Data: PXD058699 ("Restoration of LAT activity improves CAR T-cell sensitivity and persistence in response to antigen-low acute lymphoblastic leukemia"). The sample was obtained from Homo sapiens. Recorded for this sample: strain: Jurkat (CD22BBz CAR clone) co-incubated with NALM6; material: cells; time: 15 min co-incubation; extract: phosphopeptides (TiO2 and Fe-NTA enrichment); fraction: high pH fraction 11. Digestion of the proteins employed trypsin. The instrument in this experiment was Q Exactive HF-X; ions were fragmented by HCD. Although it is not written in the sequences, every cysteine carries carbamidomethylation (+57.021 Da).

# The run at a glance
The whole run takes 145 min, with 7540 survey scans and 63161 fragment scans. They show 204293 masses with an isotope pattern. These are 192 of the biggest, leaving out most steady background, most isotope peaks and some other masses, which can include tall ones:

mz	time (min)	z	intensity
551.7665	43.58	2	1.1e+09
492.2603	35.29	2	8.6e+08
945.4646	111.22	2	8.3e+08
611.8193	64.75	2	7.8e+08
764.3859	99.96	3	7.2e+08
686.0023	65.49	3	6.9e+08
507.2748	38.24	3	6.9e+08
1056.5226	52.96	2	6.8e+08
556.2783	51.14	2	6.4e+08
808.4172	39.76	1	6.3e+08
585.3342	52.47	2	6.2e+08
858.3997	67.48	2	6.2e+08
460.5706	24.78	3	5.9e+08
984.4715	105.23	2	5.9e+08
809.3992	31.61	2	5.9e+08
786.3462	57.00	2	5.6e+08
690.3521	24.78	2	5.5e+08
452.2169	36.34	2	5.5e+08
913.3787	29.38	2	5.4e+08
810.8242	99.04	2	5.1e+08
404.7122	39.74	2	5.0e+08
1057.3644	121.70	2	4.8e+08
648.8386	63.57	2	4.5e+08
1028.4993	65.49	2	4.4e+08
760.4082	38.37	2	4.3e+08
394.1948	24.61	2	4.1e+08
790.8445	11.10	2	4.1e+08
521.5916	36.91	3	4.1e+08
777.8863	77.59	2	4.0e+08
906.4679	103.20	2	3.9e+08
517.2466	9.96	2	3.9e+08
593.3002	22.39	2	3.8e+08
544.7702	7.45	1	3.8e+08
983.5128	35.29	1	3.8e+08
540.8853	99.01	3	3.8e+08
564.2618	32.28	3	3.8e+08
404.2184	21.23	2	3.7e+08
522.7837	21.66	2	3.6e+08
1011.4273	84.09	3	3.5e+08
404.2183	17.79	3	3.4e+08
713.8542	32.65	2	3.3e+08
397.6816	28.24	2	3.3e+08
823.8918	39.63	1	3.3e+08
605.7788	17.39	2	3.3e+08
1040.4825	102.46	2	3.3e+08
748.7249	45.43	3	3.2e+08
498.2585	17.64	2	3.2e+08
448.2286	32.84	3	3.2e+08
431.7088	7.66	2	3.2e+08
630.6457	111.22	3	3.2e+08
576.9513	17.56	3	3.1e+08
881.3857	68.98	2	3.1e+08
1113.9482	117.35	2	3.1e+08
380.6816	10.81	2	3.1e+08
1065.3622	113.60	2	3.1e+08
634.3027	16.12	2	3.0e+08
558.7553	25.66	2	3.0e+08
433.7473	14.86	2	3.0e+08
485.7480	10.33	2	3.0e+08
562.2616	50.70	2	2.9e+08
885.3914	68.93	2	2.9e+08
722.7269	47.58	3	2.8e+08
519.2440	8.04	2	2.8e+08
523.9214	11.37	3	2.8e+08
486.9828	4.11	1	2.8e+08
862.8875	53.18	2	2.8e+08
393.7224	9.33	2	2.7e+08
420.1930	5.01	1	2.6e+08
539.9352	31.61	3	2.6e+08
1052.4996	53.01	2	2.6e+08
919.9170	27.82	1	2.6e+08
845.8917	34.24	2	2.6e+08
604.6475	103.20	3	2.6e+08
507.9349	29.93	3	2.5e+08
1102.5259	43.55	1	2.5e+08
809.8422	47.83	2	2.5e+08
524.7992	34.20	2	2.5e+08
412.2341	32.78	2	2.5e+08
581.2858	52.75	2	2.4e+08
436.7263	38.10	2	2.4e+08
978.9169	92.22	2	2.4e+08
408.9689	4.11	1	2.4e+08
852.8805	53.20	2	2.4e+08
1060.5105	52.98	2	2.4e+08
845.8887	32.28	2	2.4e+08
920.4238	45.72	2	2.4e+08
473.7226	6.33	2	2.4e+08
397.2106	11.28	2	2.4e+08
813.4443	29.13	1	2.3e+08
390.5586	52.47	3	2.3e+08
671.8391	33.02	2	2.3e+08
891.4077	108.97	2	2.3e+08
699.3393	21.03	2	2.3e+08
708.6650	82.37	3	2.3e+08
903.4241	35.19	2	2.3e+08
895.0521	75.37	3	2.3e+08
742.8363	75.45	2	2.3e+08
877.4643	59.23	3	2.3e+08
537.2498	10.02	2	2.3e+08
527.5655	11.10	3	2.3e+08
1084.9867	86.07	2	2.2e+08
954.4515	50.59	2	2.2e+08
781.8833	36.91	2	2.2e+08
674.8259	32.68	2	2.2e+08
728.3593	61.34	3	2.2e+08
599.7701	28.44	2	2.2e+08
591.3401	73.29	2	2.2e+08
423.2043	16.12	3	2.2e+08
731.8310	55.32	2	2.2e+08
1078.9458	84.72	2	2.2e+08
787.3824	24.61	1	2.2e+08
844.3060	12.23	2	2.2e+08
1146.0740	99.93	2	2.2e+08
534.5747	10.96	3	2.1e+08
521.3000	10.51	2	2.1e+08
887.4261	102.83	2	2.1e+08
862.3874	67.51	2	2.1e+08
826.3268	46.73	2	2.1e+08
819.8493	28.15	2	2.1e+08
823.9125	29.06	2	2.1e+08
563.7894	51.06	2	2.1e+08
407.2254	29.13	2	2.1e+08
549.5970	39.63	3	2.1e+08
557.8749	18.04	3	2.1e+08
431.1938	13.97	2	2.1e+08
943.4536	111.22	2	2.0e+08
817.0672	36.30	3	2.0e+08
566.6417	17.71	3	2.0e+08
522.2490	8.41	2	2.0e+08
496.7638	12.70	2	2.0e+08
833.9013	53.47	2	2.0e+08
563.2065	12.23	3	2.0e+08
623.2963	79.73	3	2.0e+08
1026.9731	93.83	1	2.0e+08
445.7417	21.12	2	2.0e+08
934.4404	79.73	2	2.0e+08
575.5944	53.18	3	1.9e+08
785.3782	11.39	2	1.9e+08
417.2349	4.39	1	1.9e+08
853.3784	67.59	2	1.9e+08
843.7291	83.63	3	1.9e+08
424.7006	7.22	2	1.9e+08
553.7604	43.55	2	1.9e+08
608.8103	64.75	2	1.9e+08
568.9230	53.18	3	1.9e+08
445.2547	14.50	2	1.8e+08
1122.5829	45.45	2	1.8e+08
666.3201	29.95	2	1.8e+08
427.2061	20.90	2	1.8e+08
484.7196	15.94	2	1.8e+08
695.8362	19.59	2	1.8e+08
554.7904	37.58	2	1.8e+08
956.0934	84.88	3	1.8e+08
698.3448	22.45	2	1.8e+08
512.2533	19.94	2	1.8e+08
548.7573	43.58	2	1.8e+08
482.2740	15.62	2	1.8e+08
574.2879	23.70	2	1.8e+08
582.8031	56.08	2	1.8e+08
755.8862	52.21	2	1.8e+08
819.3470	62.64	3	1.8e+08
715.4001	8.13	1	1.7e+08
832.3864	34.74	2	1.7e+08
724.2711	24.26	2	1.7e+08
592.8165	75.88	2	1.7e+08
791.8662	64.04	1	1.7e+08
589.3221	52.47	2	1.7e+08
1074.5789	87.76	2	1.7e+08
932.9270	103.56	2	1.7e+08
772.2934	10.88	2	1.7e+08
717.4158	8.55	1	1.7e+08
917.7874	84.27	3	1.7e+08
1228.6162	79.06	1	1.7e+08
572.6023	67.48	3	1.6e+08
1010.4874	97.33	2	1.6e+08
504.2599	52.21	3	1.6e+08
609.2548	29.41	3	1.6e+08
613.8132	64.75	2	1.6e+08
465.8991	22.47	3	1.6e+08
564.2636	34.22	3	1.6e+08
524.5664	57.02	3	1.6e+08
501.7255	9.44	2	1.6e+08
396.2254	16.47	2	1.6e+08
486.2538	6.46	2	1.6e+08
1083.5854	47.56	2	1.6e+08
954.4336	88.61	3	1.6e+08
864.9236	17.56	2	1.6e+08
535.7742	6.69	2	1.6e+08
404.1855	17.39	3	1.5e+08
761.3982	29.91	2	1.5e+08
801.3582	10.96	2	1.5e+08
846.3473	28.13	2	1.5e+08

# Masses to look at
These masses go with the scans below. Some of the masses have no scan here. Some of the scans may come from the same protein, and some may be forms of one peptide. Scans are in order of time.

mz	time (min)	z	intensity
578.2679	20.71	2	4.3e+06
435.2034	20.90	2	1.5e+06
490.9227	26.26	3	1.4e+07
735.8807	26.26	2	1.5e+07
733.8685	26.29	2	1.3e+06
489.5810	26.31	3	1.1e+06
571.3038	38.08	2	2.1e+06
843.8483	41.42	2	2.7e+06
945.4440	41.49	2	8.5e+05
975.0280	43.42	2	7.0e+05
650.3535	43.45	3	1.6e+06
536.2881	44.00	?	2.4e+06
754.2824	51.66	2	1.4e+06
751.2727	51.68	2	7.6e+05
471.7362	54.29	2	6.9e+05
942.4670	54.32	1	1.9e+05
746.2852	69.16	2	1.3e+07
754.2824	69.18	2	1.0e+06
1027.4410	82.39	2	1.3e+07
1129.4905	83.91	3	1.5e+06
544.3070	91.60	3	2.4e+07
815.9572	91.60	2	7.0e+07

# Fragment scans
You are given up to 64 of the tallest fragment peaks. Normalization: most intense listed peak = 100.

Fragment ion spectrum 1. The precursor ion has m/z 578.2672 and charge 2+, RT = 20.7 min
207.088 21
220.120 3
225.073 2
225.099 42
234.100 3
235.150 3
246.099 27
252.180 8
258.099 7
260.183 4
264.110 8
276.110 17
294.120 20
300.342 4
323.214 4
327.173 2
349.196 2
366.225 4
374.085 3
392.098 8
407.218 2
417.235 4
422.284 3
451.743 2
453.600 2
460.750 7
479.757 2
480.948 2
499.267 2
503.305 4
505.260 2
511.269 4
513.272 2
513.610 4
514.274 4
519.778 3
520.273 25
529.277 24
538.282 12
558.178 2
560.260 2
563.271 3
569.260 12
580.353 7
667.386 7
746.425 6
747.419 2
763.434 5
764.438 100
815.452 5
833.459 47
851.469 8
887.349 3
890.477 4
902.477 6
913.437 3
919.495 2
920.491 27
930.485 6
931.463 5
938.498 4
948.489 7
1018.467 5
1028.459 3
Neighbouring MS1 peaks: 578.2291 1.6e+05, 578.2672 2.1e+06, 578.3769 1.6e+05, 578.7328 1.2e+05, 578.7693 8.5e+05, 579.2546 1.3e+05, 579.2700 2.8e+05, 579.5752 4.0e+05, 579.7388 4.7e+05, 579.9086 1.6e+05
Best hit: HSS[+79.9663]PSGTVAAR[+6.0201] (prob. 98%)
From: Adenomatous polyposis coli protein (APC, P25054)
Fragment ions:
207.088 21 b2-H2O
220.120 3 none
225.073 2 none
225.099 42 b2
234.100 3 none
235.150 3 y2-NH3
246.099 27 none
252.180 8 y2
258.099 7 none
260.183 4 none
264.110 8 none
276.110 17 none
294.120 20 b3-H3PO4
300.342 4 none
323.214 4 y3
327.173 2 none
349.196 2 none
366.225 4 none
374.085 3 b3-H2O
392.098 8 b3
407.218 2 none
417.235 4 y9-H3PO4 2+
422.284 3 y4
451.743 2 none
453.600 2 none
460.750 7 y10-H3PO4 2+
479.757 2 none
480.948 2 none
499.267 2 none
503.305 4 none
505.260 2 none
511.269 4 none
513.272 2 internal PSGTVA
513.610 4 none
514.274 4 none
519.778 3 none
520.273 25 none
529.277 24 precursor-H3PO4 2+
538.282 12 none
558.178 2 b5-H2O
560.260 2 none
563.271 3 none
569.260 12 precursor-H2O 2+
580.353 7 y6
667.386 7 y7
746.425 6 y8-H2O
747.419 2 y8-NH3
763.434 5 none
764.438 100 y8
815.452 5 none
833.459 47 y9-H3PO4
851.469 8 none
887.349 3 none
890.477 4 none
902.477 6 none
913.437 3 y9-H2O
919.495 2 none
920.491 27 y10-H3PO4
930.485 6 none
931.463 5 none
938.498 4 none
948.489 7 none
1018.467 5 y10
1028.459 3 none

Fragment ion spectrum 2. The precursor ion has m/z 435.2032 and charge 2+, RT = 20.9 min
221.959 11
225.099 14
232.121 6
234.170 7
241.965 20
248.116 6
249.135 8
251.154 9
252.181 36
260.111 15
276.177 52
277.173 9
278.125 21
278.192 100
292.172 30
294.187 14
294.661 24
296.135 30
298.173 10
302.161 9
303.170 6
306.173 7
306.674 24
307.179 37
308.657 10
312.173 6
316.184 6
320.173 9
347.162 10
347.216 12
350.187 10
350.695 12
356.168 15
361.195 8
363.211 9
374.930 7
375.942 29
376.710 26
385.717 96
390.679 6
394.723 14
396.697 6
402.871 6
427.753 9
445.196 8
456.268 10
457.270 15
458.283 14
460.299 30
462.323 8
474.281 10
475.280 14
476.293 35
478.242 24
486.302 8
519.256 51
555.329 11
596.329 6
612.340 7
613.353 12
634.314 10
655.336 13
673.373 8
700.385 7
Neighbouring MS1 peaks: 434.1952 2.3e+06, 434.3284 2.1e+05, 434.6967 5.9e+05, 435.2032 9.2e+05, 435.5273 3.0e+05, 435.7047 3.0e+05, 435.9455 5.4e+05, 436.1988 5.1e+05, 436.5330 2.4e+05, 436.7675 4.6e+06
Best hit: unknown

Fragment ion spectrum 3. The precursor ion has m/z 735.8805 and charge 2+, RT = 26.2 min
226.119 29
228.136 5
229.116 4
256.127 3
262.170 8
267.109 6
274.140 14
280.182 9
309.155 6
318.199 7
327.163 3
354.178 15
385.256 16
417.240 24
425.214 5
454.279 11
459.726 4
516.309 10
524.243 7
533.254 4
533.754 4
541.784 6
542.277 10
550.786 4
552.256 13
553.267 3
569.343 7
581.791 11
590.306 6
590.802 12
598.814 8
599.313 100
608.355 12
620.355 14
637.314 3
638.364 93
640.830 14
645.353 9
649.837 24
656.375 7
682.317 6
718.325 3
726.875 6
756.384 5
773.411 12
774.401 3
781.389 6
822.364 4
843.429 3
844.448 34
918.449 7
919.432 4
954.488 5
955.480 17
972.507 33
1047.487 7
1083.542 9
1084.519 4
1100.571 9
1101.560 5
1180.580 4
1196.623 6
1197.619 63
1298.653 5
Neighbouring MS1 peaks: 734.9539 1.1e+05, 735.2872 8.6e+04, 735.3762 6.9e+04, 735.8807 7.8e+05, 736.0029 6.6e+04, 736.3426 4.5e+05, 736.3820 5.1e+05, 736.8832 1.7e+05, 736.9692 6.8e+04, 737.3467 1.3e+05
Best hit: TATPQQAQEVHEK[+4.0251] (prob. 99%)
From: Triosephosphate isomerase (TPI1, P60174)
Fragment ions:
226.119 29 internal PQ
228.136 5 none
229.116 4 internal EV
256.127 3 b3-H2O
262.170 8 y2-H2O
267.109 6 internal HE
274.140 14 b3
280.182 9 y2
309.155 6 none
318.199 7 none
327.163 3 none
354.178 15 internal PQQ
385.256 16 none
417.240 24 y3
425.214 5 internal PQQA
454.279 11 none
459.726 4 none
516.309 10 y4
524.243 7 none
533.254 4 none
533.754 4 none
541.784 6 y9-H2O 2+
542.277 10 y9-NH3 2+
550.786 4 y9 2+
552.256 13 none
553.267 3 none
569.343 7 none
581.791 11 none
590.306 6 y10-H2O 2+
590.802 12 y10-NH3 2+
598.814 8 none
599.313 100 y10 2+
608.355 12 none
620.355 14 none
637.314 3 none
638.364 93 none
640.830 14 y11-H2O 2+
645.353 9 y5
649.837 24 y11 2+
656.375 7 none
682.317 6 internal PQQAQE
718.325 3 none
726.875 6 precursor-H2O 2+
756.384 5 y6-NH3
773.411 12 y6
774.401 3 none
781.389 6 none
822.364 4 none
843.429 3 none
844.448 34 y7
918.449 7 none
919.432 4 none
954.488 5 y8-H2O
955.480 17 y8-NH3
972.507 33 y8
1047.487 7 none
1083.542 9 y9-NH3
1084.519 4 none
1100.571 9 y9
1101.560 5 none
1180.580 4 none
1196.623 6 none
1197.619 63 y10
1298.653 5 none

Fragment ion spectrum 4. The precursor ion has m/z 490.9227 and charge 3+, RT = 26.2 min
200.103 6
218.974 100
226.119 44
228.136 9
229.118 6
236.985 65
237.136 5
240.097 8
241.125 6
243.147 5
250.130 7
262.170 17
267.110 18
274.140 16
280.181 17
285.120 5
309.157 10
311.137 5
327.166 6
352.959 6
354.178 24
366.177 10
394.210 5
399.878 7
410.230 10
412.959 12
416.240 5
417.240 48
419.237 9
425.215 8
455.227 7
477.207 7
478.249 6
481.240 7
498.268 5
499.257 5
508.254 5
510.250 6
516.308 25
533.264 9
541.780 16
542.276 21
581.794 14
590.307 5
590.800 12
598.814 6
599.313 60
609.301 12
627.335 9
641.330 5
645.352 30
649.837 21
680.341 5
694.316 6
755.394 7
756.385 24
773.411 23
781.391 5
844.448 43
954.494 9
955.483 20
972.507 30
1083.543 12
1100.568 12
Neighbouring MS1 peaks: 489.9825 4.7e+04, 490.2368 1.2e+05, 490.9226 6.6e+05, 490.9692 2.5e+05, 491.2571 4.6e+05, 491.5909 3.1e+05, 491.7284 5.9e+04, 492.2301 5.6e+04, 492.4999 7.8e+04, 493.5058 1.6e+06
The same neutral mass as scan 3, in a different charge state and at about the same time. Shared peaks include scan 3's y4, y5, y6, y7, y8, y9, y10 2+ and y11 2+.
Best hit: TATPQQAQEVHEK[+4.0251] (prob. 99%)
From: Triosephosphate isomerase (TPI1, P60174)
Fragment ions:
200.103 6 internal QA
218.974 100 none
226.119 44 internal PQ
228.136 9 none
229.118 6 internal EV
236.985 65 none
237.136 5 internal VH
240.097 8 none
241.125 6 none
243.147 5 none
250.130 7 none
262.170 17 y2-H2O
267.110 18 internal HE
274.140 16 b3
280.181 17 y2
285.120 5 none
309.157 10 internal TPQ-H2O
311.137 5 none
327.166 6 internal TPQ
352.959 6 none
354.178 24 internal PQQ
366.177 10 internal EVH
394.210 5 none
399.878 7 y10 3+
410.230 10 none
412.959 12 none
416.240 5 none
417.240 48 y3
419.237 9 none
425.215 8 internal PQQA
455.227 7 internal TPQQ
477.207 7 none
478.249 6 y8-NH3 2+
481.240 7 b5-H2O
498.268 5 none
499.257 5 b5
508.254 5 none
510.250 6 none
516.308 25 y4
533.264 9 none
541.780 16 y9-H2O 2+
542.276 21 y9-NH3 2+
581.794 14 none
590.307 5 y10-H2O 2+
590.800 12 y10-NH3 2+
598.814 6 none
599.313 60 y10 2+
609.301 12 b6-H2O
627.335 9 y5-H2O
641.330 5 y11-NH3 2+
645.352 30 y5
649.837 21 y11 2+
680.341 5 b7-H2O
694.316 6 none
755.394 7 y6-H2O
756.385 24 y6-NH3
773.411 23 y6
781.391 5 none
844.448 43 y7
954.494 9 y8-H2O
955.483 20 y8-NH3
972.507 30 y8
1083.543 12 y9-NH3
1100.568 12 y9

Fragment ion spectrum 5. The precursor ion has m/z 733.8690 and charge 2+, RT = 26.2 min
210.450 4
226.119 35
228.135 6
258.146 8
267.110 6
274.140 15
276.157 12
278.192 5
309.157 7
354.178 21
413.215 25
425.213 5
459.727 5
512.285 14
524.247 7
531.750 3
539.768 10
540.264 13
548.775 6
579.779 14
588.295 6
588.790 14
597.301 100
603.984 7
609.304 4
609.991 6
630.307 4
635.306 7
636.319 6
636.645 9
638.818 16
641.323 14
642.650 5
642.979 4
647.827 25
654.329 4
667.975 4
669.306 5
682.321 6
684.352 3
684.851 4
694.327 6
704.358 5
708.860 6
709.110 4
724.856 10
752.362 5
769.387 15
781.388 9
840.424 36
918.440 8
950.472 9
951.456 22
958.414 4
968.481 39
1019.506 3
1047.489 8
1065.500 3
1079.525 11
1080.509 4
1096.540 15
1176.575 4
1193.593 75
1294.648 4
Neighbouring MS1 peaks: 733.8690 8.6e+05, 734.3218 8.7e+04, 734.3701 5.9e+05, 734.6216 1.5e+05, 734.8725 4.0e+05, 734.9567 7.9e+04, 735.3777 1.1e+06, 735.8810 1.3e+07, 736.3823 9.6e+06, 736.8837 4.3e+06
Against scan 4, the neutral mass is about 4.02 Da lighter. The peaks in common include that scan's b3. Moved by the same mass: that scan's y2 to 276.157, y3 to 413.215, y4 to 512.285, y5 to 641.323, y6 to 769.387.
Best hit: TATPQQAQEVHEK (prob. 99%)
From: Triosephosphate isomerase (TPI1, P60174)
Fragment ions:
210.450 4 none
226.119 35 internal PQ
228.135 6 none
258.146 8 y2-H2O
267.110 6 internal HE
274.140 15 b3
276.157 12 y2
278.192 5 none
309.157 7 none
354.178 21 internal PQQ
413.215 25 y3
425.213 5 internal PQQA
459.727 5 none
512.285 14 y4
524.247 7 none
531.750 3 none
539.768 10 y9-H2O 2+
540.264 13 y9-NH3 2+
548.775 6 y9 2+
579.779 14 none
588.295 6 y10-H2O 2+
588.790 14 y10-NH3 2+
597.301 100 y10 2+
603.984 7 none
609.304 4 b6-H2O
609.991 6 none
630.307 4 none
635.306 7 none
636.319 6 none
636.645 9 none
638.818 16 y11-H2O 2+
641.323 14 y5
642.650 5 none
642.979 4 none
647.827 25 y11 2+
654.329 4 none
667.975 4 none
669.306 5 none
682.321 6 internal PQQAQE
684.352 3 none
684.851 4 none
694.327 6 none
704.358 5 none
708.860 6 none
709.110 4 none
724.856 10 precursor-H2O 2+
752.362 5 y6-NH3
769.387 15 y6
781.388 9 none
840.424 36 y7
918.440 8 none
950.472 9 y8-H2O
951.456 22 y8-NH3
958.414 4 none
968.481 39 y8
1019.506 3 none
1047.489 8 none
1065.500 3 none
1079.525 11 y9-NH3
1080.509 4 none
1096.540 15 y9
1176.575 4 y10-NH3
1193.593 75 y10
1294.648 4 y11

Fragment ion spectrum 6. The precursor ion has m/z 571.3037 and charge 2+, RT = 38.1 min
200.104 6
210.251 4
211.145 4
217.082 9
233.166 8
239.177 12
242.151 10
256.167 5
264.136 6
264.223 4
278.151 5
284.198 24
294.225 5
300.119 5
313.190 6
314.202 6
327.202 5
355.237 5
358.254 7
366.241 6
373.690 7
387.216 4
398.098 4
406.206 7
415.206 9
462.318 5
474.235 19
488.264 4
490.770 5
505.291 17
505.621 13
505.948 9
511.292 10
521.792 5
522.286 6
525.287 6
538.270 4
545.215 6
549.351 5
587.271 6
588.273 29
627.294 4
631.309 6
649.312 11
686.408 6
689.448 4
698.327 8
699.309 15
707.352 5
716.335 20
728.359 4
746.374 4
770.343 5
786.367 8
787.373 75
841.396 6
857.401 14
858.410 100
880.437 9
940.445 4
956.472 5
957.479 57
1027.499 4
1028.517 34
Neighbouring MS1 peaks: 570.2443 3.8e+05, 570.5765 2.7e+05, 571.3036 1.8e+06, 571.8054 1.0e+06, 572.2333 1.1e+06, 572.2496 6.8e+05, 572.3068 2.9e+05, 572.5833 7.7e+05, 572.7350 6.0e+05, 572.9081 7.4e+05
Best hit: IAVAAQNCYK[+4.0251] (prob. 99%)
From: Triosephosphate isomerase (TPI1, P60174)
Fragment ions:
200.104 6 internal AQ
210.251 4 none
211.145 4 none
217.082 9 none
233.166 8 none
239.177 12 none
242.151 10 internal AVA
256.167 5 none
264.136 6 none
264.223 4 none
278.151 5 none
284.198 24 b3
294.225 5 none
300.119 5 none
313.190 6 internal AVAA
314.202 6 y2
327.202 5 none
355.237 5 b4
358.254 7 none
366.241 6 none
373.690 7 none
387.216 4 none
398.098 4 none
406.206 7 none
415.206 9 none
462.318 5 none
474.235 19 y3
488.264 4 none
490.770 5 none
505.291 17 none
505.621 13 none
505.948 9 none
511.292 10 none
521.792 5 none
522.286 6 none
525.287 6 none
538.270 4 none
545.215 6 none
549.351 5 none
587.271 6 none
588.273 29 y4
627.294 4 none
631.309 6 none
649.312 11 none
686.408 6 none
689.448 4 none
698.327 8 none
699.309 15 y5-NH3
707.352 5 none
716.335 20 y5
728.359 4 none
746.374 4 none
770.343 5 y6-NH3
786.367 8 none
787.373 75 y6
841.396 6 none
857.401 14 none
858.410 100 y7
880.437 9 none
940.445 4 y8-NH3
956.472 5 none
957.479 57 y8
1027.499 4 none
1028.517 34 y9

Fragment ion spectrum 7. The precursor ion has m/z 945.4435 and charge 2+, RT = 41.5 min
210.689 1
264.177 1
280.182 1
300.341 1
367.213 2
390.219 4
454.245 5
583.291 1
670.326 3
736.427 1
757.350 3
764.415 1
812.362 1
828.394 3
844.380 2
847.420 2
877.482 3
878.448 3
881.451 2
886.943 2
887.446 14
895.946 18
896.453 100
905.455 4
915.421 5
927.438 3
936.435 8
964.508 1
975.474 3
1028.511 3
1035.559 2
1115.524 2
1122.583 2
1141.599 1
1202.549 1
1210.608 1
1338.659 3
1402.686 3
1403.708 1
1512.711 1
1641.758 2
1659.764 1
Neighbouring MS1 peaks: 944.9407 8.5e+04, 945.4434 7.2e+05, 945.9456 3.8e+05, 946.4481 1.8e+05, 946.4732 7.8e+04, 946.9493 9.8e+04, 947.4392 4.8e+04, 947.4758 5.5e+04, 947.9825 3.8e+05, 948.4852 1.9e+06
Best hit: R[+6.0201]TGS[+79.9663]SSSILSASSESSEK[+4.0251] (prob. 80%); else R[+6.0201]TGSSSS[+79.9663]ILSASSESSEK[+4.0251] (prob. 5%)
The fragments leave the site open.
From: Adenomatous polyposis coli protein (APC, P25054)
Fragment ions, taking the likeliest candidate:
210.689 1 none
264.177 1 b2
280.182 1 y2
300.341 1 none
367.213 2 y3
390.219 4 b4-H3PO4
454.245 5 y4
583.291 1 y5
670.326 3 y6
736.427 1 none
757.350 3 y7
764.415 1 none
812.362 1 none
828.394 3 y8
844.380 2 b8-H2O
847.420 2 none
877.482 3 b9-H3PO4
878.448 3 none
881.451 2 none
886.943 2 none
887.446 14 none
895.946 18 none
896.453 100 precursor-H3PO4 2+
905.455 4 none
915.421 5 y9
927.438 3 none
936.435 8 precursor-H2O 2+
964.508 1 b10-H3PO4
975.474 3 b9
1028.511 3 y10
1035.559 2 b11-H3PO4
1115.524 2 b11-H2O
1122.583 2 b12-H3PO4
1141.599 1 y11
1202.549 1 b12-H2O
1210.608 1 y12-H2O
1338.659 3 b14-H3PO4
1402.686 3 y14
1403.708 1 none
1512.711 1 b16-H3PO4
1641.758 2 b17-H3PO4
1659.764 1 none

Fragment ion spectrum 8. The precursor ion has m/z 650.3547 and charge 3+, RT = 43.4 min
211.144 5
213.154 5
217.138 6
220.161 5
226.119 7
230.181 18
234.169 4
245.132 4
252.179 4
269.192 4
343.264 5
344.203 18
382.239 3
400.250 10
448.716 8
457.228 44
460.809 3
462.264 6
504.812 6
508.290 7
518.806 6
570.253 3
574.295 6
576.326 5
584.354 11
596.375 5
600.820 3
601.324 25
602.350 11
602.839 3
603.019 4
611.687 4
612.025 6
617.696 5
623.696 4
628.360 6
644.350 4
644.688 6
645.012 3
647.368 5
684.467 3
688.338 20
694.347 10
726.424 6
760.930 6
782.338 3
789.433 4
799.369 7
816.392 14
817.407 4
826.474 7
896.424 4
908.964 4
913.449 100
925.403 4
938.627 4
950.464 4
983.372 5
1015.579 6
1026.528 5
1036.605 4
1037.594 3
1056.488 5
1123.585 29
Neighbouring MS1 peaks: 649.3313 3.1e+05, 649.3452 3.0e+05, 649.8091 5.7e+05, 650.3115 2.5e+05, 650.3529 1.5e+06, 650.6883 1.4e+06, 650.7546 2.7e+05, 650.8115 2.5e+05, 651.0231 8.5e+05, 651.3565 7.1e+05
Best hit: K[+4.0251]PTS[+79.9663]PVK[+4.0251]PIPQNTEYR[+6.0201] (prob. 95%)
From: Adenomatous polyposis coli protein (APC, P25054)
Fragment ions:
211.144 5 internal PI
213.154 5 b2-NH3
217.138 6 none
220.161 5 none
226.119 7 internal PQ
230.181 18 b2
234.169 4 none
245.132 4 none
252.179 4 none
269.192 4 none
343.264 5 internal K[+4.0251]PI
344.203 18 y2
382.239 3 none
400.250 10 b4-H3PO4
448.716 8 y7-NH3 2+
457.228 44 y7 2+
460.809 3 none
462.264 6 b8 2+
504.812 6 none
508.290 7 none
518.806 6 b9 2+
570.253 3 internal PQNTE
574.295 6 y4
576.326 5 none
584.354 11 none
596.375 5 b6-H3PO4
600.820 3 none
601.324 25 none
602.350 11 none
602.839 3 none
603.019 4 none
611.687 4 none
612.025 6 none
617.696 5 precursor-H3PO4 3+
623.696 4 none
628.360 6 y10 2+
644.350 4 precursor-H2O 3+
644.688 6 precursor-H2O 3+ M+1
645.012 3 none
647.368 5 none
684.467 3 none
688.338 20 y5
694.347 10 b6
726.424 6 y12 2+
760.930 6 y13-H3PO4 2+
782.338 3 none
789.433 4 none
799.369 7 y6-NH3
816.392 14 y6
817.407 4 none
826.474 7 b7
896.424 4 y7-NH3
908.964 4 y15 2+
913.449 100 y7
925.403 4 none
938.627 4 b9-H3PO4
950.464 4 none
983.372 5 none
1015.579 6 none
1026.528 5 y8
1036.605 4 b9
1037.594 3 none
1056.488 5 none
1123.585 29 y9

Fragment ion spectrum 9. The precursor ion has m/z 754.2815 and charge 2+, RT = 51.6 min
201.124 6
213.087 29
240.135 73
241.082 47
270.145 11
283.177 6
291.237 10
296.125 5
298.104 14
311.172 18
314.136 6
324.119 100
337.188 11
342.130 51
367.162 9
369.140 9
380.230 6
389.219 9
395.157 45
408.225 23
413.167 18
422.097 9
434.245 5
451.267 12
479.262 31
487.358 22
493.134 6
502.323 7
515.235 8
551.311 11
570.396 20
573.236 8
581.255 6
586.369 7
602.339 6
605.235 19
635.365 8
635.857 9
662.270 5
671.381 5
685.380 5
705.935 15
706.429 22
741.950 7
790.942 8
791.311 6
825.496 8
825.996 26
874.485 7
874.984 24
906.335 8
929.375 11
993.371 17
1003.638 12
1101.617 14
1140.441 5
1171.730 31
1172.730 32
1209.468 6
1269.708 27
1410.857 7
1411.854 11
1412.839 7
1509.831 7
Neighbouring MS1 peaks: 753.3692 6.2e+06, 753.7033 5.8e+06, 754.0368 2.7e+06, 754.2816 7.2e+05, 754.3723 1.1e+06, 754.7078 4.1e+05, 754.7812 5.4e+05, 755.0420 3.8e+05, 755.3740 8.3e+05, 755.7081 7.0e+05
Best hit: SLS[+79.9663]FSDEM[+15.9949]SSCR[+6.0201] (prob. 90%)
From: Protein FAM53B (FAM53B, Q14153)
Fragment ions:
201.124 6 b2
213.087 29 none
240.135 73 none
241.082 47 none
270.145 11 b3-H3PO4
283.177 6 none
291.237 10 none
296.125 5 none
298.104 14 none
311.172 18 none
314.136 6 none
324.119 100 none
337.188 11 none
342.130 51 none
367.162 9 none
369.140 9 none
380.230 6 none
389.219 9 none
395.157 45 none
408.225 23 none
413.167 18 none
422.097 9 none
434.245 5 none
451.267 12 none
479.262 31 none
487.358 22 none
493.134 6 none
502.323 7 none
515.235 8 y4
551.311 11 none
570.396 20 none
573.236 8 none
581.255 6 none
586.369 7 none
602.339 6 none
605.235 19 y10-H3PO4 2+
635.365 8 none
635.857 9 none
662.270 5 y5
671.381 5 none
685.380 5 none
705.935 15 none
706.429 22 none
741.950 7 none
790.942 8 none
791.311 6 y6
825.496 8 none
825.996 26 none
874.485 7 none
874.984 24 none
906.335 8 y7
929.375 11 y8-CH4SO
993.371 17 y8
1003.638 12 none
1101.617 14 none
1140.441 5 y9
1171.730 31 none
1172.730 32 none
1209.468 6 y10-H3PO4
1269.708 27 none
1410.857 7 none
1411.854 11 none
1412.839 7 none
1509.831 7 none

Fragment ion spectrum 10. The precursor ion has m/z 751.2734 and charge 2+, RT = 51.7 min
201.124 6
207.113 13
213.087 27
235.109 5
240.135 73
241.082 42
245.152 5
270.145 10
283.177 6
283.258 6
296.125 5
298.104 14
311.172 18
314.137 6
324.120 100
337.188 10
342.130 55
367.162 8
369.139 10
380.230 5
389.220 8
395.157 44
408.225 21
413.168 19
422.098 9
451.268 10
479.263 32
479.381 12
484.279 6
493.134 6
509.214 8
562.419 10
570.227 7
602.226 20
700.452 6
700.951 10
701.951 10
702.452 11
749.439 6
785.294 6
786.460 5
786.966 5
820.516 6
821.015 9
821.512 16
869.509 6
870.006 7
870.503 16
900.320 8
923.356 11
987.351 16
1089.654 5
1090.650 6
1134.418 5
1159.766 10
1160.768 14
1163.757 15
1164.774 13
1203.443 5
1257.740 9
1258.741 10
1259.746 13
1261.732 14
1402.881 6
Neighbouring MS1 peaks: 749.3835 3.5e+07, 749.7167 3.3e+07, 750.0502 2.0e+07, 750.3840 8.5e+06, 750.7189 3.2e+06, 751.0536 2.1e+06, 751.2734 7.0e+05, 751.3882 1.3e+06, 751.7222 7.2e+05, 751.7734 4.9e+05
Against scan 9, the neutral mass is about 6.02 Da lighter. Recurring here: that scan's b2. Moved by the same mass: that scan's y4 to 509.214, y6 to 785.294, y7 to 900.320, y8 to 987.351, y9 to 1134.418.
Best hit: SLS[+79.9663]FSDEM[+15.9949]SSCR (prob. 85%); else S[+79.9663]LSFSDEM[+15.9949]SSCR (prob. 5%)
The fragments leave the site open.
From: Protein FAM53B (FAM53B, Q14153)
Fragment ions, taking the likeliest candidate:
201.124 6 b2
207.113 13 none
213.087 27 none
235.109 5 none
240.135 73 none
241.082 42 none
245.152 5 none
270.145 10 b3-H3PO4
283.177 6 none
283.258 6 none
296.125 5 none
298.104 14 none
311.172 18 none
314.137 6 none
324.120 100 none
337.188 10 none
342.130 55 none
367.162 8 none
369.139 10 none
380.230 5 none
389.220 8 none
395.157 44 none
408.225 21 none
413.168 19 none
422.098 9 none
451.268 10 none
479.263 32 none
479.381 12 none
484.279 6 none
493.134 6 none
509.214 8 y4
562.419 10 none
570.227 7 none
602.226 20 b5
700.452 6 none
700.951 10 none
701.951 10 none
702.452 11 none
749.439 6 none
785.294 6 y6
786.460 5 none
786.966 5 none
820.516 6 none
821.015 9 none
821.512 16 none
869.509 6 none
870.006 7 none
870.503 16 none
900.320 8 y7
923.356 11 y8-CH4SO
987.351 16 y8
1089.654 5 none
1090.650 6 none
1134.418 5 y9
1159.766 10 none
1160.768 14 none
1163.757 15 none
1164.774 13 none
1203.443 5 y10-H3PO4
1257.740 9 none
1258.741 10 none
1259.746 13 none
1261.732 14 none
1402.881 6 none

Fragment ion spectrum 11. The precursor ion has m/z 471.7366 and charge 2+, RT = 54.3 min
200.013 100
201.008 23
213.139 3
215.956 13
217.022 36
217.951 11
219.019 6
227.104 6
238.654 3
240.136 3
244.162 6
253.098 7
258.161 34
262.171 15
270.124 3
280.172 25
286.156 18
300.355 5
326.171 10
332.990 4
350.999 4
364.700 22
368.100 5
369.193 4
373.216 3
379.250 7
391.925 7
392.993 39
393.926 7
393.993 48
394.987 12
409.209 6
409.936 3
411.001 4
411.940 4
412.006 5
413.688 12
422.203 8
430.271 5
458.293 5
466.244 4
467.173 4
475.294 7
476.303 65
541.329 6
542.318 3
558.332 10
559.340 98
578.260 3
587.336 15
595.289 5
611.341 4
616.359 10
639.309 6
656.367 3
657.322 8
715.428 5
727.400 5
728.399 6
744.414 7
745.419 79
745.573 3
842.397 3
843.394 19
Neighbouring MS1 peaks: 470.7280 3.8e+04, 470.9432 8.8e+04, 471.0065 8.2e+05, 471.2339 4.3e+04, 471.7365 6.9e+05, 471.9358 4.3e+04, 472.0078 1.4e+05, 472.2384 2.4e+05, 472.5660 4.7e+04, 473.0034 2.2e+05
Best hit: VWT[+79.9663]PVEK[+4.0251] (prob. 98%)
From: Protein FAM53B (FAM53B, Q14153)
Fragment ions:
200.013 100 none
201.008 23 none
213.139 3 none
215.956 13 none
217.022 36 none
217.951 11 none
219.019 6 none
227.104 6 none
238.654 3 y4 2+
240.136 3 none
244.162 6 none
253.098 7 none
258.161 34 a2
262.171 15 y2-H2O
270.124 3 none
280.172 25 y5-H3PO4 2+
286.156 18 b2
300.355 5 none
326.171 10 internal PVE
332.990 4 none
350.999 4 none
364.700 22 none
368.100 5 internal WT[+79.9663]
369.193 4 b3-H3PO4
373.216 3 y6-H3PO4 2+
379.250 7 y3
391.925 7 none
392.993 39 none
393.926 7 none
393.993 48 none
394.987 12 none
409.209 6 none
409.936 3 none
411.001 4 none
411.940 4 none
412.006 5 none
413.688 12 y6-NH3 2+
422.203 8 y6 2+
430.271 5 none
458.293 5 y4-H2O
466.244 4 b4-H3PO4
467.173 4 b3
475.294 7 none
476.303 65 y4
541.329 6 none
542.318 3 none
558.332 10 none
559.340 98 y5-H3PO4
578.260 3 none
587.336 15 none
595.289 5 none
611.341 4 none
616.359 10 none
639.309 6 y5-H2O
656.367 3 none
657.322 8 y5
715.428 5 none
727.400 5 none
728.399 6 none
744.414 7 none
745.419 79 y6-H3PO4
745.573 3 none
842.397 3 none
843.394 19 y6

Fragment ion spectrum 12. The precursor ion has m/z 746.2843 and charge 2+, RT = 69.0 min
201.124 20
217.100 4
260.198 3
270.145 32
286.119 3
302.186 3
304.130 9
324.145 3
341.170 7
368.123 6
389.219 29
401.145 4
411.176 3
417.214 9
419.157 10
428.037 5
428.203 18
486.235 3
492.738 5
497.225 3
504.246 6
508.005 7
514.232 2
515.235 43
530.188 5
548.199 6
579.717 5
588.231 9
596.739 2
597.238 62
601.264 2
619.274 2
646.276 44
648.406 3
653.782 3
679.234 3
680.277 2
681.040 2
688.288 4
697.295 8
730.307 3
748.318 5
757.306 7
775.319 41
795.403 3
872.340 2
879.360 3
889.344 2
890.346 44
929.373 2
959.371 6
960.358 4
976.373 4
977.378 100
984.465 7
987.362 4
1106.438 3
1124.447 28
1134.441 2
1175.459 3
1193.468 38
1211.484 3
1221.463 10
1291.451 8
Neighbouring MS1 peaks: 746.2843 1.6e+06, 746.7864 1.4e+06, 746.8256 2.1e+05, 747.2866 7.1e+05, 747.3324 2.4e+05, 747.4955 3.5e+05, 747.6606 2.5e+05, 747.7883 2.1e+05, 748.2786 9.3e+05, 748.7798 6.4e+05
Compared with scan 9, the neutral mass is about 15.99 Da lighter. The peaks in common include that scan's b2 and y4. Moved by the same mass: that scan's y5 to 646.276, y6 to 775.319, y7 to 890.346, y8 to 977.378, y9 to 1124.447.
Best hit: SLS[+79.9663]FSDEMSSCR[+6.0201] (prob. 99%)
From: Protein FAM53B (FAM53B, Q14153)
Fragment ions:
201.124 20 b2
217.100 4 none
260.198 3 none
270.145 32 b3-H3PO4
286.119 3 none
302.186 3 none
304.130 9 none
324.145 3 y2-NH3
341.170 7 y2
368.123 6 b3
389.219 29 none
401.145 4 none
411.176 3 y3-NH3
417.214 9 b4-H3PO4
419.157 10 none
428.037 5 none
428.203 18 y3
486.235 3 none
492.738 5 none
497.225 3 y4-H2O
504.246 6 b5-H3PO4
508.005 7 none
514.232 2 none
515.235 43 y4
530.188 5 none
548.199 6 none
579.717 5 none
588.231 9 none
596.739 2 none
597.238 62 y10-H3PO4 2+
601.264 2 none
619.274 2 b6-H3PO4
646.276 44 y5
648.406 3 none
653.782 3 y11-H3PO4 2+
679.234 3 none
680.277 2 none
681.040 2 none
688.288 4 none
697.295 8 precursor-H3PO4 2+
730.307 3 none
748.318 5 b7-H3PO4
757.306 7 y6-H2O
775.319 41 y6
795.403 3 none
872.340 2 y7-H2O
879.360 3 b8-H3PO4
889.344 2 none
890.346 44 y7
929.373 2 none
959.371 6 y8-H2O
960.358 4 y8-NH3
976.373 4 none
977.378 100 y8
984.465 7 none
987.362 4 none
1106.438 3 y9-H2O
1124.447 28 y9
1134.441 2 none
1175.459 3 none
1193.468 38 y10-H3PO4
1211.484 3 none
1221.463 10 none
1291.451 8 y10

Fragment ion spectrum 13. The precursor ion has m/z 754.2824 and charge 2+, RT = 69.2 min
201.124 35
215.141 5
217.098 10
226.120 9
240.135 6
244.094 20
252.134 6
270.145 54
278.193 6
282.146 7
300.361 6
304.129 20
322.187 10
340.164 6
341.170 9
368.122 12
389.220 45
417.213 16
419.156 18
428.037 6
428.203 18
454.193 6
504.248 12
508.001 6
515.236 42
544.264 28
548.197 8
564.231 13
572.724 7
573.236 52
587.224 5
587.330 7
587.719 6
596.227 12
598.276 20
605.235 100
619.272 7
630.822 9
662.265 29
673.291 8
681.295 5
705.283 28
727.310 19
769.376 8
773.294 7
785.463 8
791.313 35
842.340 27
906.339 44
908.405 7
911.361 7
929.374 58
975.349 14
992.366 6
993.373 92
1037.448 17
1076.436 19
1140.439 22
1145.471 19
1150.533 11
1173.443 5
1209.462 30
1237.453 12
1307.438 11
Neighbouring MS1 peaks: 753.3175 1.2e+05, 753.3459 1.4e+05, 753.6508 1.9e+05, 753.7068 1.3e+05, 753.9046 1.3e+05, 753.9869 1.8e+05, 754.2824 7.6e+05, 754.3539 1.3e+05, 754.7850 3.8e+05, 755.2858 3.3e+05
Same precursor as scan 9, but 18 min later. Recurring here: that scan's b2, y4, y5, y6, y7, y8 and y9.
Best hit: SLS[+79.9663]FSDEM[+15.9949]SSCR[+6.0201] (prob. 99%)
From: Protein FAM53B (FAM53B, Q14153)
Fragment ions:
201.124 35 b2
215.141 5 none
217.098 10 none
226.120 9 none
240.135 6 none
244.094 20 none
252.134 6 none
270.145 54 b3-H3PO4
278.193 6 none
282.146 7 none
300.361 6 none
304.129 20 none
322.187 10 none
340.164 6 none
341.170 9 y2
368.122 12 b3
389.220 45 none
417.213 16 b4-H3PO4
419.156 18 none
428.037 6 none
428.203 18 y3
454.193 6 none
504.248 12 b5-H3PO4
508.001 6 none
515.236 42 y4
544.264 28 none
548.197 8 none
564.231 13 none
572.724 7 none
573.236 52 none
587.224 5 none
587.330 7 none
587.719 6 none
596.227 12 none
598.276 20 y5-CH4SO
605.235 100 y10-H3PO4 2+
619.272 7 b6-H3PO4
630.822 9 none
662.265 29 y5
673.291 8 none
681.295 5 none
705.283 28 none
727.310 19 y6-CH4SO
769.376 8 none
773.294 7 y6-H2O
785.463 8 none
791.313 35 y6
842.340 27 y7-CH4SO
906.339 44 y7
908.405 7 none
911.361 7 none
929.374 58 y8-CH4SO
975.349 14 none
992.366 6 none
993.373 92 y8
1037.448 17 none
1076.436 19 y9-CH4SO
1140.439 22 y9
1145.471 19 none
1150.533 11 none
1173.443 5 none
1209.462 30 y10-H3PO4
1237.453 12 none
1307.438 11 y10

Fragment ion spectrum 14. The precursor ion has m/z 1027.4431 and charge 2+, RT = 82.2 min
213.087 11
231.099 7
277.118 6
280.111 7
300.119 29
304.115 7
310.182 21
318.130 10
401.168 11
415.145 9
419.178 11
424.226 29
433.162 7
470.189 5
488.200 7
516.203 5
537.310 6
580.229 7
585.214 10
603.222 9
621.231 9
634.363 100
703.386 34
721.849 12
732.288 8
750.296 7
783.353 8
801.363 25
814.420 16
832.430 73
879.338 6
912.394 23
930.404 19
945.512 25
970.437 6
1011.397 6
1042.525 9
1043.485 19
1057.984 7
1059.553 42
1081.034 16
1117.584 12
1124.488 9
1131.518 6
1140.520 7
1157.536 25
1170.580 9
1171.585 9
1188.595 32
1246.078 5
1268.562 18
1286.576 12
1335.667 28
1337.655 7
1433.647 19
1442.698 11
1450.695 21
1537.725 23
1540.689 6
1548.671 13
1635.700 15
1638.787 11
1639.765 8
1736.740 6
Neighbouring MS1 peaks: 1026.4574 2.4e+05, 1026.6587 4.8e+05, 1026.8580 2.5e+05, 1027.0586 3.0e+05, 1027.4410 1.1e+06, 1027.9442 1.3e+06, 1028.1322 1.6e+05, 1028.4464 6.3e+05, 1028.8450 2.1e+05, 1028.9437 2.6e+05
Best hit: STETSDFENIES[+79.9663]PLNER[+6.0201] (prob. 99%)
From: Ubiquitin carboxyl-terminal hydrolase 47 (USP47, Q96K76)
Fragment ions:
213.087 11 internal TE-H2O
231.099 7 internal TE
277.118 6 internal FE
280.111 7 none
300.119 29 b3-H2O
304.115 7 internal TSD
310.182 21 y2
318.130 10 b3
401.168 11 b4-H2O
415.145 9 none
419.178 11 b4
424.226 29 y3
433.162 7 none
470.189 5 none
488.200 7 b5-H2O
516.203 5 none
537.310 6 y4
580.229 7 none
585.214 10 none
603.222 9 b6-H2O
621.231 9 none
634.363 100 y5
703.386 34 y6-H3PO4
721.849 12 none
732.288 8 none
750.296 7 b7-H2O
783.353 8 y6-H2O
801.363 25 y6
814.420 16 none
832.430 73 y7-H3PO4
879.338 6 b8-H2O
912.394 23 y7-H2O
930.404 19 y7
945.512 25 y8-H3PO4
970.437 6 none
1011.397 6 b9
1042.525 9 none
1043.485 19 y8
1057.984 7 none
1059.553 42 y9-H3PO4
1081.034 16 none
1117.584 12 none
1124.488 9 b10
1131.518 6 none
1140.520 7 none
1157.536 25 y9
1170.580 9 none
1171.585 9 none
1188.595 32 y10-H3PO4
1246.078 5 none
1268.562 18 y10-H2O
1286.576 12 y10
1335.667 28 y11-H3PO4
1337.655 7 none
1433.647 19 y11
1442.698 11 none
1450.695 21 y12-H3PO4
1537.725 23 y13-H3PO4
1540.689 6 none
1548.671 13 y12
1635.700 15 y13
1638.787 11 y14-H3PO4
1639.765 8 none
1736.740 6 y14

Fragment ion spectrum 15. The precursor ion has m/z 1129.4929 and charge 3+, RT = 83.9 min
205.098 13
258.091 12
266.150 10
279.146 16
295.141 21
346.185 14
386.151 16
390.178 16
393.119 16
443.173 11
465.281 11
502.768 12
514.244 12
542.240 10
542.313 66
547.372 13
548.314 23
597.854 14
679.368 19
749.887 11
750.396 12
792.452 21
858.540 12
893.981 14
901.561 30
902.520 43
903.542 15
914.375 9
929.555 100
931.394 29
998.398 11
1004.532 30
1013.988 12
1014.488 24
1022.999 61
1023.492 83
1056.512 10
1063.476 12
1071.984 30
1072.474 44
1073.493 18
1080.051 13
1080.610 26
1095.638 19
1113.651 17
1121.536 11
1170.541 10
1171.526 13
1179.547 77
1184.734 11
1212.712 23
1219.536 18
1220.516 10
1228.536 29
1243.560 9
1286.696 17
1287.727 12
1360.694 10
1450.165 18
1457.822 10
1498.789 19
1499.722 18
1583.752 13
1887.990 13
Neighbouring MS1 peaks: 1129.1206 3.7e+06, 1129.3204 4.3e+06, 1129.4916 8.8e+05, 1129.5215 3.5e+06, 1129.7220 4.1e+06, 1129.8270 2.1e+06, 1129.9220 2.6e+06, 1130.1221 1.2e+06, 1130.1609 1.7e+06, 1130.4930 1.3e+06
Best hit: FGGQPCQGVPGSAPCGQAGDTWS[+79.9663]PDLHPVGGGR (prob. 85%); else anything else (prob. 15%)
From: Protein FAM53B (FAM53B, Q14153)
Fragment ions:
205.098 13 b2
258.091 12 none
266.150 10 none
279.146 16 none
295.141 21 none
346.185 14 y4
386.151 16 internal QPC
390.178 16 b4
393.119 16 none
443.173 11 internal GQPC
465.281 11 none
502.768 12 y10 2+
514.244 12 none
542.240 10 internal PCQGV
542.313 66 y6
547.372 13 none
548.314 23 none
597.854 14 none
679.368 19 y7
749.887 11 none
750.396 12 none
792.452 21 y8
858.540 12 none
893.981 14 none
901.561 30 none
902.520 43 none
903.542 15 none
914.375 9 b9-NH3
929.555 100 none
931.394 29 none
998.398 11 none
1004.532 30 y10
1013.988 12 none
1014.488 24 none
1022.999 61 none
1023.492 83 none
1056.512 10 none
1063.476 12 none
1071.984 30 none
1072.474 44 y20 2+
1073.493 18 none
1080.051 13 none
1080.610 26 none
1095.638 19 none
1113.651 17 none
1121.536 11 none
1170.541 10 none
1171.526 13 y11
1179.547 77 y24-H3PO4 2+
1184.734 11 none
1212.712 23 none
1219.536 18 y24-H2O 2+
1220.516 10 none
1228.536 29 y24 2+
1243.560 9 b13
1286.696 17 none
1287.727 12 none
1360.694 10 y13-H3PO4
1450.165 18 y29-H3PO4 2+
1457.822 10 none
1498.789 19 none
1499.722 18 none
1583.752 13 none
1887.990 13 none

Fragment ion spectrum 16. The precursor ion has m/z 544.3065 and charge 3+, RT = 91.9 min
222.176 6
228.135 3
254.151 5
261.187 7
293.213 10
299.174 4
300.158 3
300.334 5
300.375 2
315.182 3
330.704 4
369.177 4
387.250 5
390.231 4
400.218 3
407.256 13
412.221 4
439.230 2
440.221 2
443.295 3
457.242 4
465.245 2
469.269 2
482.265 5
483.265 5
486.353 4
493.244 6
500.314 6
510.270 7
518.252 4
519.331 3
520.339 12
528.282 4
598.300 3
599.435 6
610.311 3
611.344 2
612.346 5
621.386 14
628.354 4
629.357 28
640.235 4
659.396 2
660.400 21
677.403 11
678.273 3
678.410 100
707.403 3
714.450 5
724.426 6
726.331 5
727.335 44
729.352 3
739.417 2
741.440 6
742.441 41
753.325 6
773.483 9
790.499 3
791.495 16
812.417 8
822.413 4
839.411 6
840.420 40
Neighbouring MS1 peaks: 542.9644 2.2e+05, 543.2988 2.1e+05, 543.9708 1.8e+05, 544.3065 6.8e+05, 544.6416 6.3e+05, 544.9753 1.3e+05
Best hit: K[+4.0251]QS[+79.9663]LGELIGTLNAAK[+4.0251] (prob. 99%)
From: Triosephosphate isomerase (TPI1, P60174)
Fragment ions:
222.176 6 y2
228.135 3 internal LN
254.151 5 none
261.187 7 b2
293.213 10 y3
299.174 4 internal LNA
300.158 3 internal LGE
300.334 5 none
300.375 2 none
315.182 3 b6-H3PO4 2+
330.704 4 y7-H2O 2+
369.177 4 none
387.250 5 y8-H2O 2+
390.231 4 y4-NH3
400.218 3 internal TLNA
407.256 13 y4
412.221 4 none
439.230 2 none
440.221 2 none
443.295 3 b4-H3PO4
457.242 4 none
465.245 2 none
469.269 2 none
482.265 5 none
483.265 5 none
486.353 4 none
493.244 6 none
500.314 6 b5-H3PO4
510.270 7 none
518.252 4 none
519.331 3 none
520.339 12 y5
528.282 4 none
598.300 3 none
599.435 6 none
610.311 3 none
611.344 2 none
612.346 5 none
621.386 14 y6
628.354 4 none
629.357 28 b6-H3PO4
640.235 4 none
659.396 2 none
660.400 21 y7-H2O
677.403 11 none
678.273 3 none
678.410 100 y7
707.403 3 none
714.450 5 none
724.426 6 none
726.331 5 none
727.335 44 b6
729.352 3 none
739.417 2 none
741.440 6 none
742.441 41 b7-H3PO4
753.325 6 none
773.483 9 y8-H2O
790.499 3 none
791.495 16 y8
812.417 8 none
822.413 4 b7-H2O
839.411 6 none
840.420 40 b7

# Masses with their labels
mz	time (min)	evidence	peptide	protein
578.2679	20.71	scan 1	HSS[+79.9663]PSGTVAAR[+6.0201]	APC
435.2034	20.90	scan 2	not assigned	-
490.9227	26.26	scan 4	TATPQQAQEVHEK[+4.0251]	TPI1
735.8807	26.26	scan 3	TATPQQAQEVHEK[+4.0251]	TPI1
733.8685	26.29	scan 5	TATPQQAQEVHEK	TPI1
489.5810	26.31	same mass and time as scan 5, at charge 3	TATPQQAQEVHEK	TPI1
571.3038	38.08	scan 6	IAVAAQNCYK[+4.0251]	TPI1
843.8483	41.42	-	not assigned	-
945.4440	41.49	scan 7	R[+6.0201]TGS[+79.9663]SSSILSASSESSEK[+4.0251] (site uncertain)	APC
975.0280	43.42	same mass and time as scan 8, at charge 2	K[+4.0251]PTS[+79.9663]PVK[+4.0251]PIPQNTEYR[+6.0201]	APC
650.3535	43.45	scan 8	K[+4.0251]PTS[+79.9663]PVK[+4.0251]PIPQNTEYR[+6.0201]	APC
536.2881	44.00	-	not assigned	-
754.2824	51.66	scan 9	SLS[+79.9663]FSDEM[+15.9949]SSCR[+6.0201]	FAM53B
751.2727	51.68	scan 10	SLS[+79.9663]FSDEM[+15.9949]SSCR (site uncertain)	FAM53B
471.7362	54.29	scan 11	VWT[+79.9663]PVEK[+4.0251]	FAM53B
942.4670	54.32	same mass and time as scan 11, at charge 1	VWT[+79.9663]PVEK[+4.0251]	FAM53B
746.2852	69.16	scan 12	SLS[+79.9663]FSDEMSSCR[+6.0201]	FAM53B
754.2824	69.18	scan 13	SLS[+79.9663]FSDEM[+15.9949]SSCR[+6.0201]	FAM53B
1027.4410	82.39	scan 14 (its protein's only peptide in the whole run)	STETSDFENIES[+79.9663]PLNER[+6.0201]	USP47 (rests on one peptide)
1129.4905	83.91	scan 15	FGGQPCQGVPGSAPCGQAGDTWS[+79.9663]PDLHPVGGGR	FAM53B
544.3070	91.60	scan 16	K[+4.0251]QS[+79.9663]LGELIGTLNAAK[+4.0251]	TPI1
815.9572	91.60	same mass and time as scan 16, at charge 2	K[+4.0251]QS[+79.9663]LGELIGTLNAAK[+4.0251]	TPI1

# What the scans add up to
- Scans 1, 7 and 8: 3 peptides of Adenomatous polyposis coli protein (APC, P25054). These scans cover residues 1771-1786, 2566-2583 and 2770-2780 of its 2843 residues.
- Scans 3, 4, 5, 6 and 16: 3 peptides of Triosephosphate isomerase (TPI1, P60174). These scans cover residues 19-33, 60-69 and 176-188 of its 249 residues.
- Scans 9, 10, 11, 12, 13 and 15: 3 peptides of Protein FAM53B (FAM53B, Q14153). These scans cover residues 116-127, 137-143 and 190-222 of its 422 residues.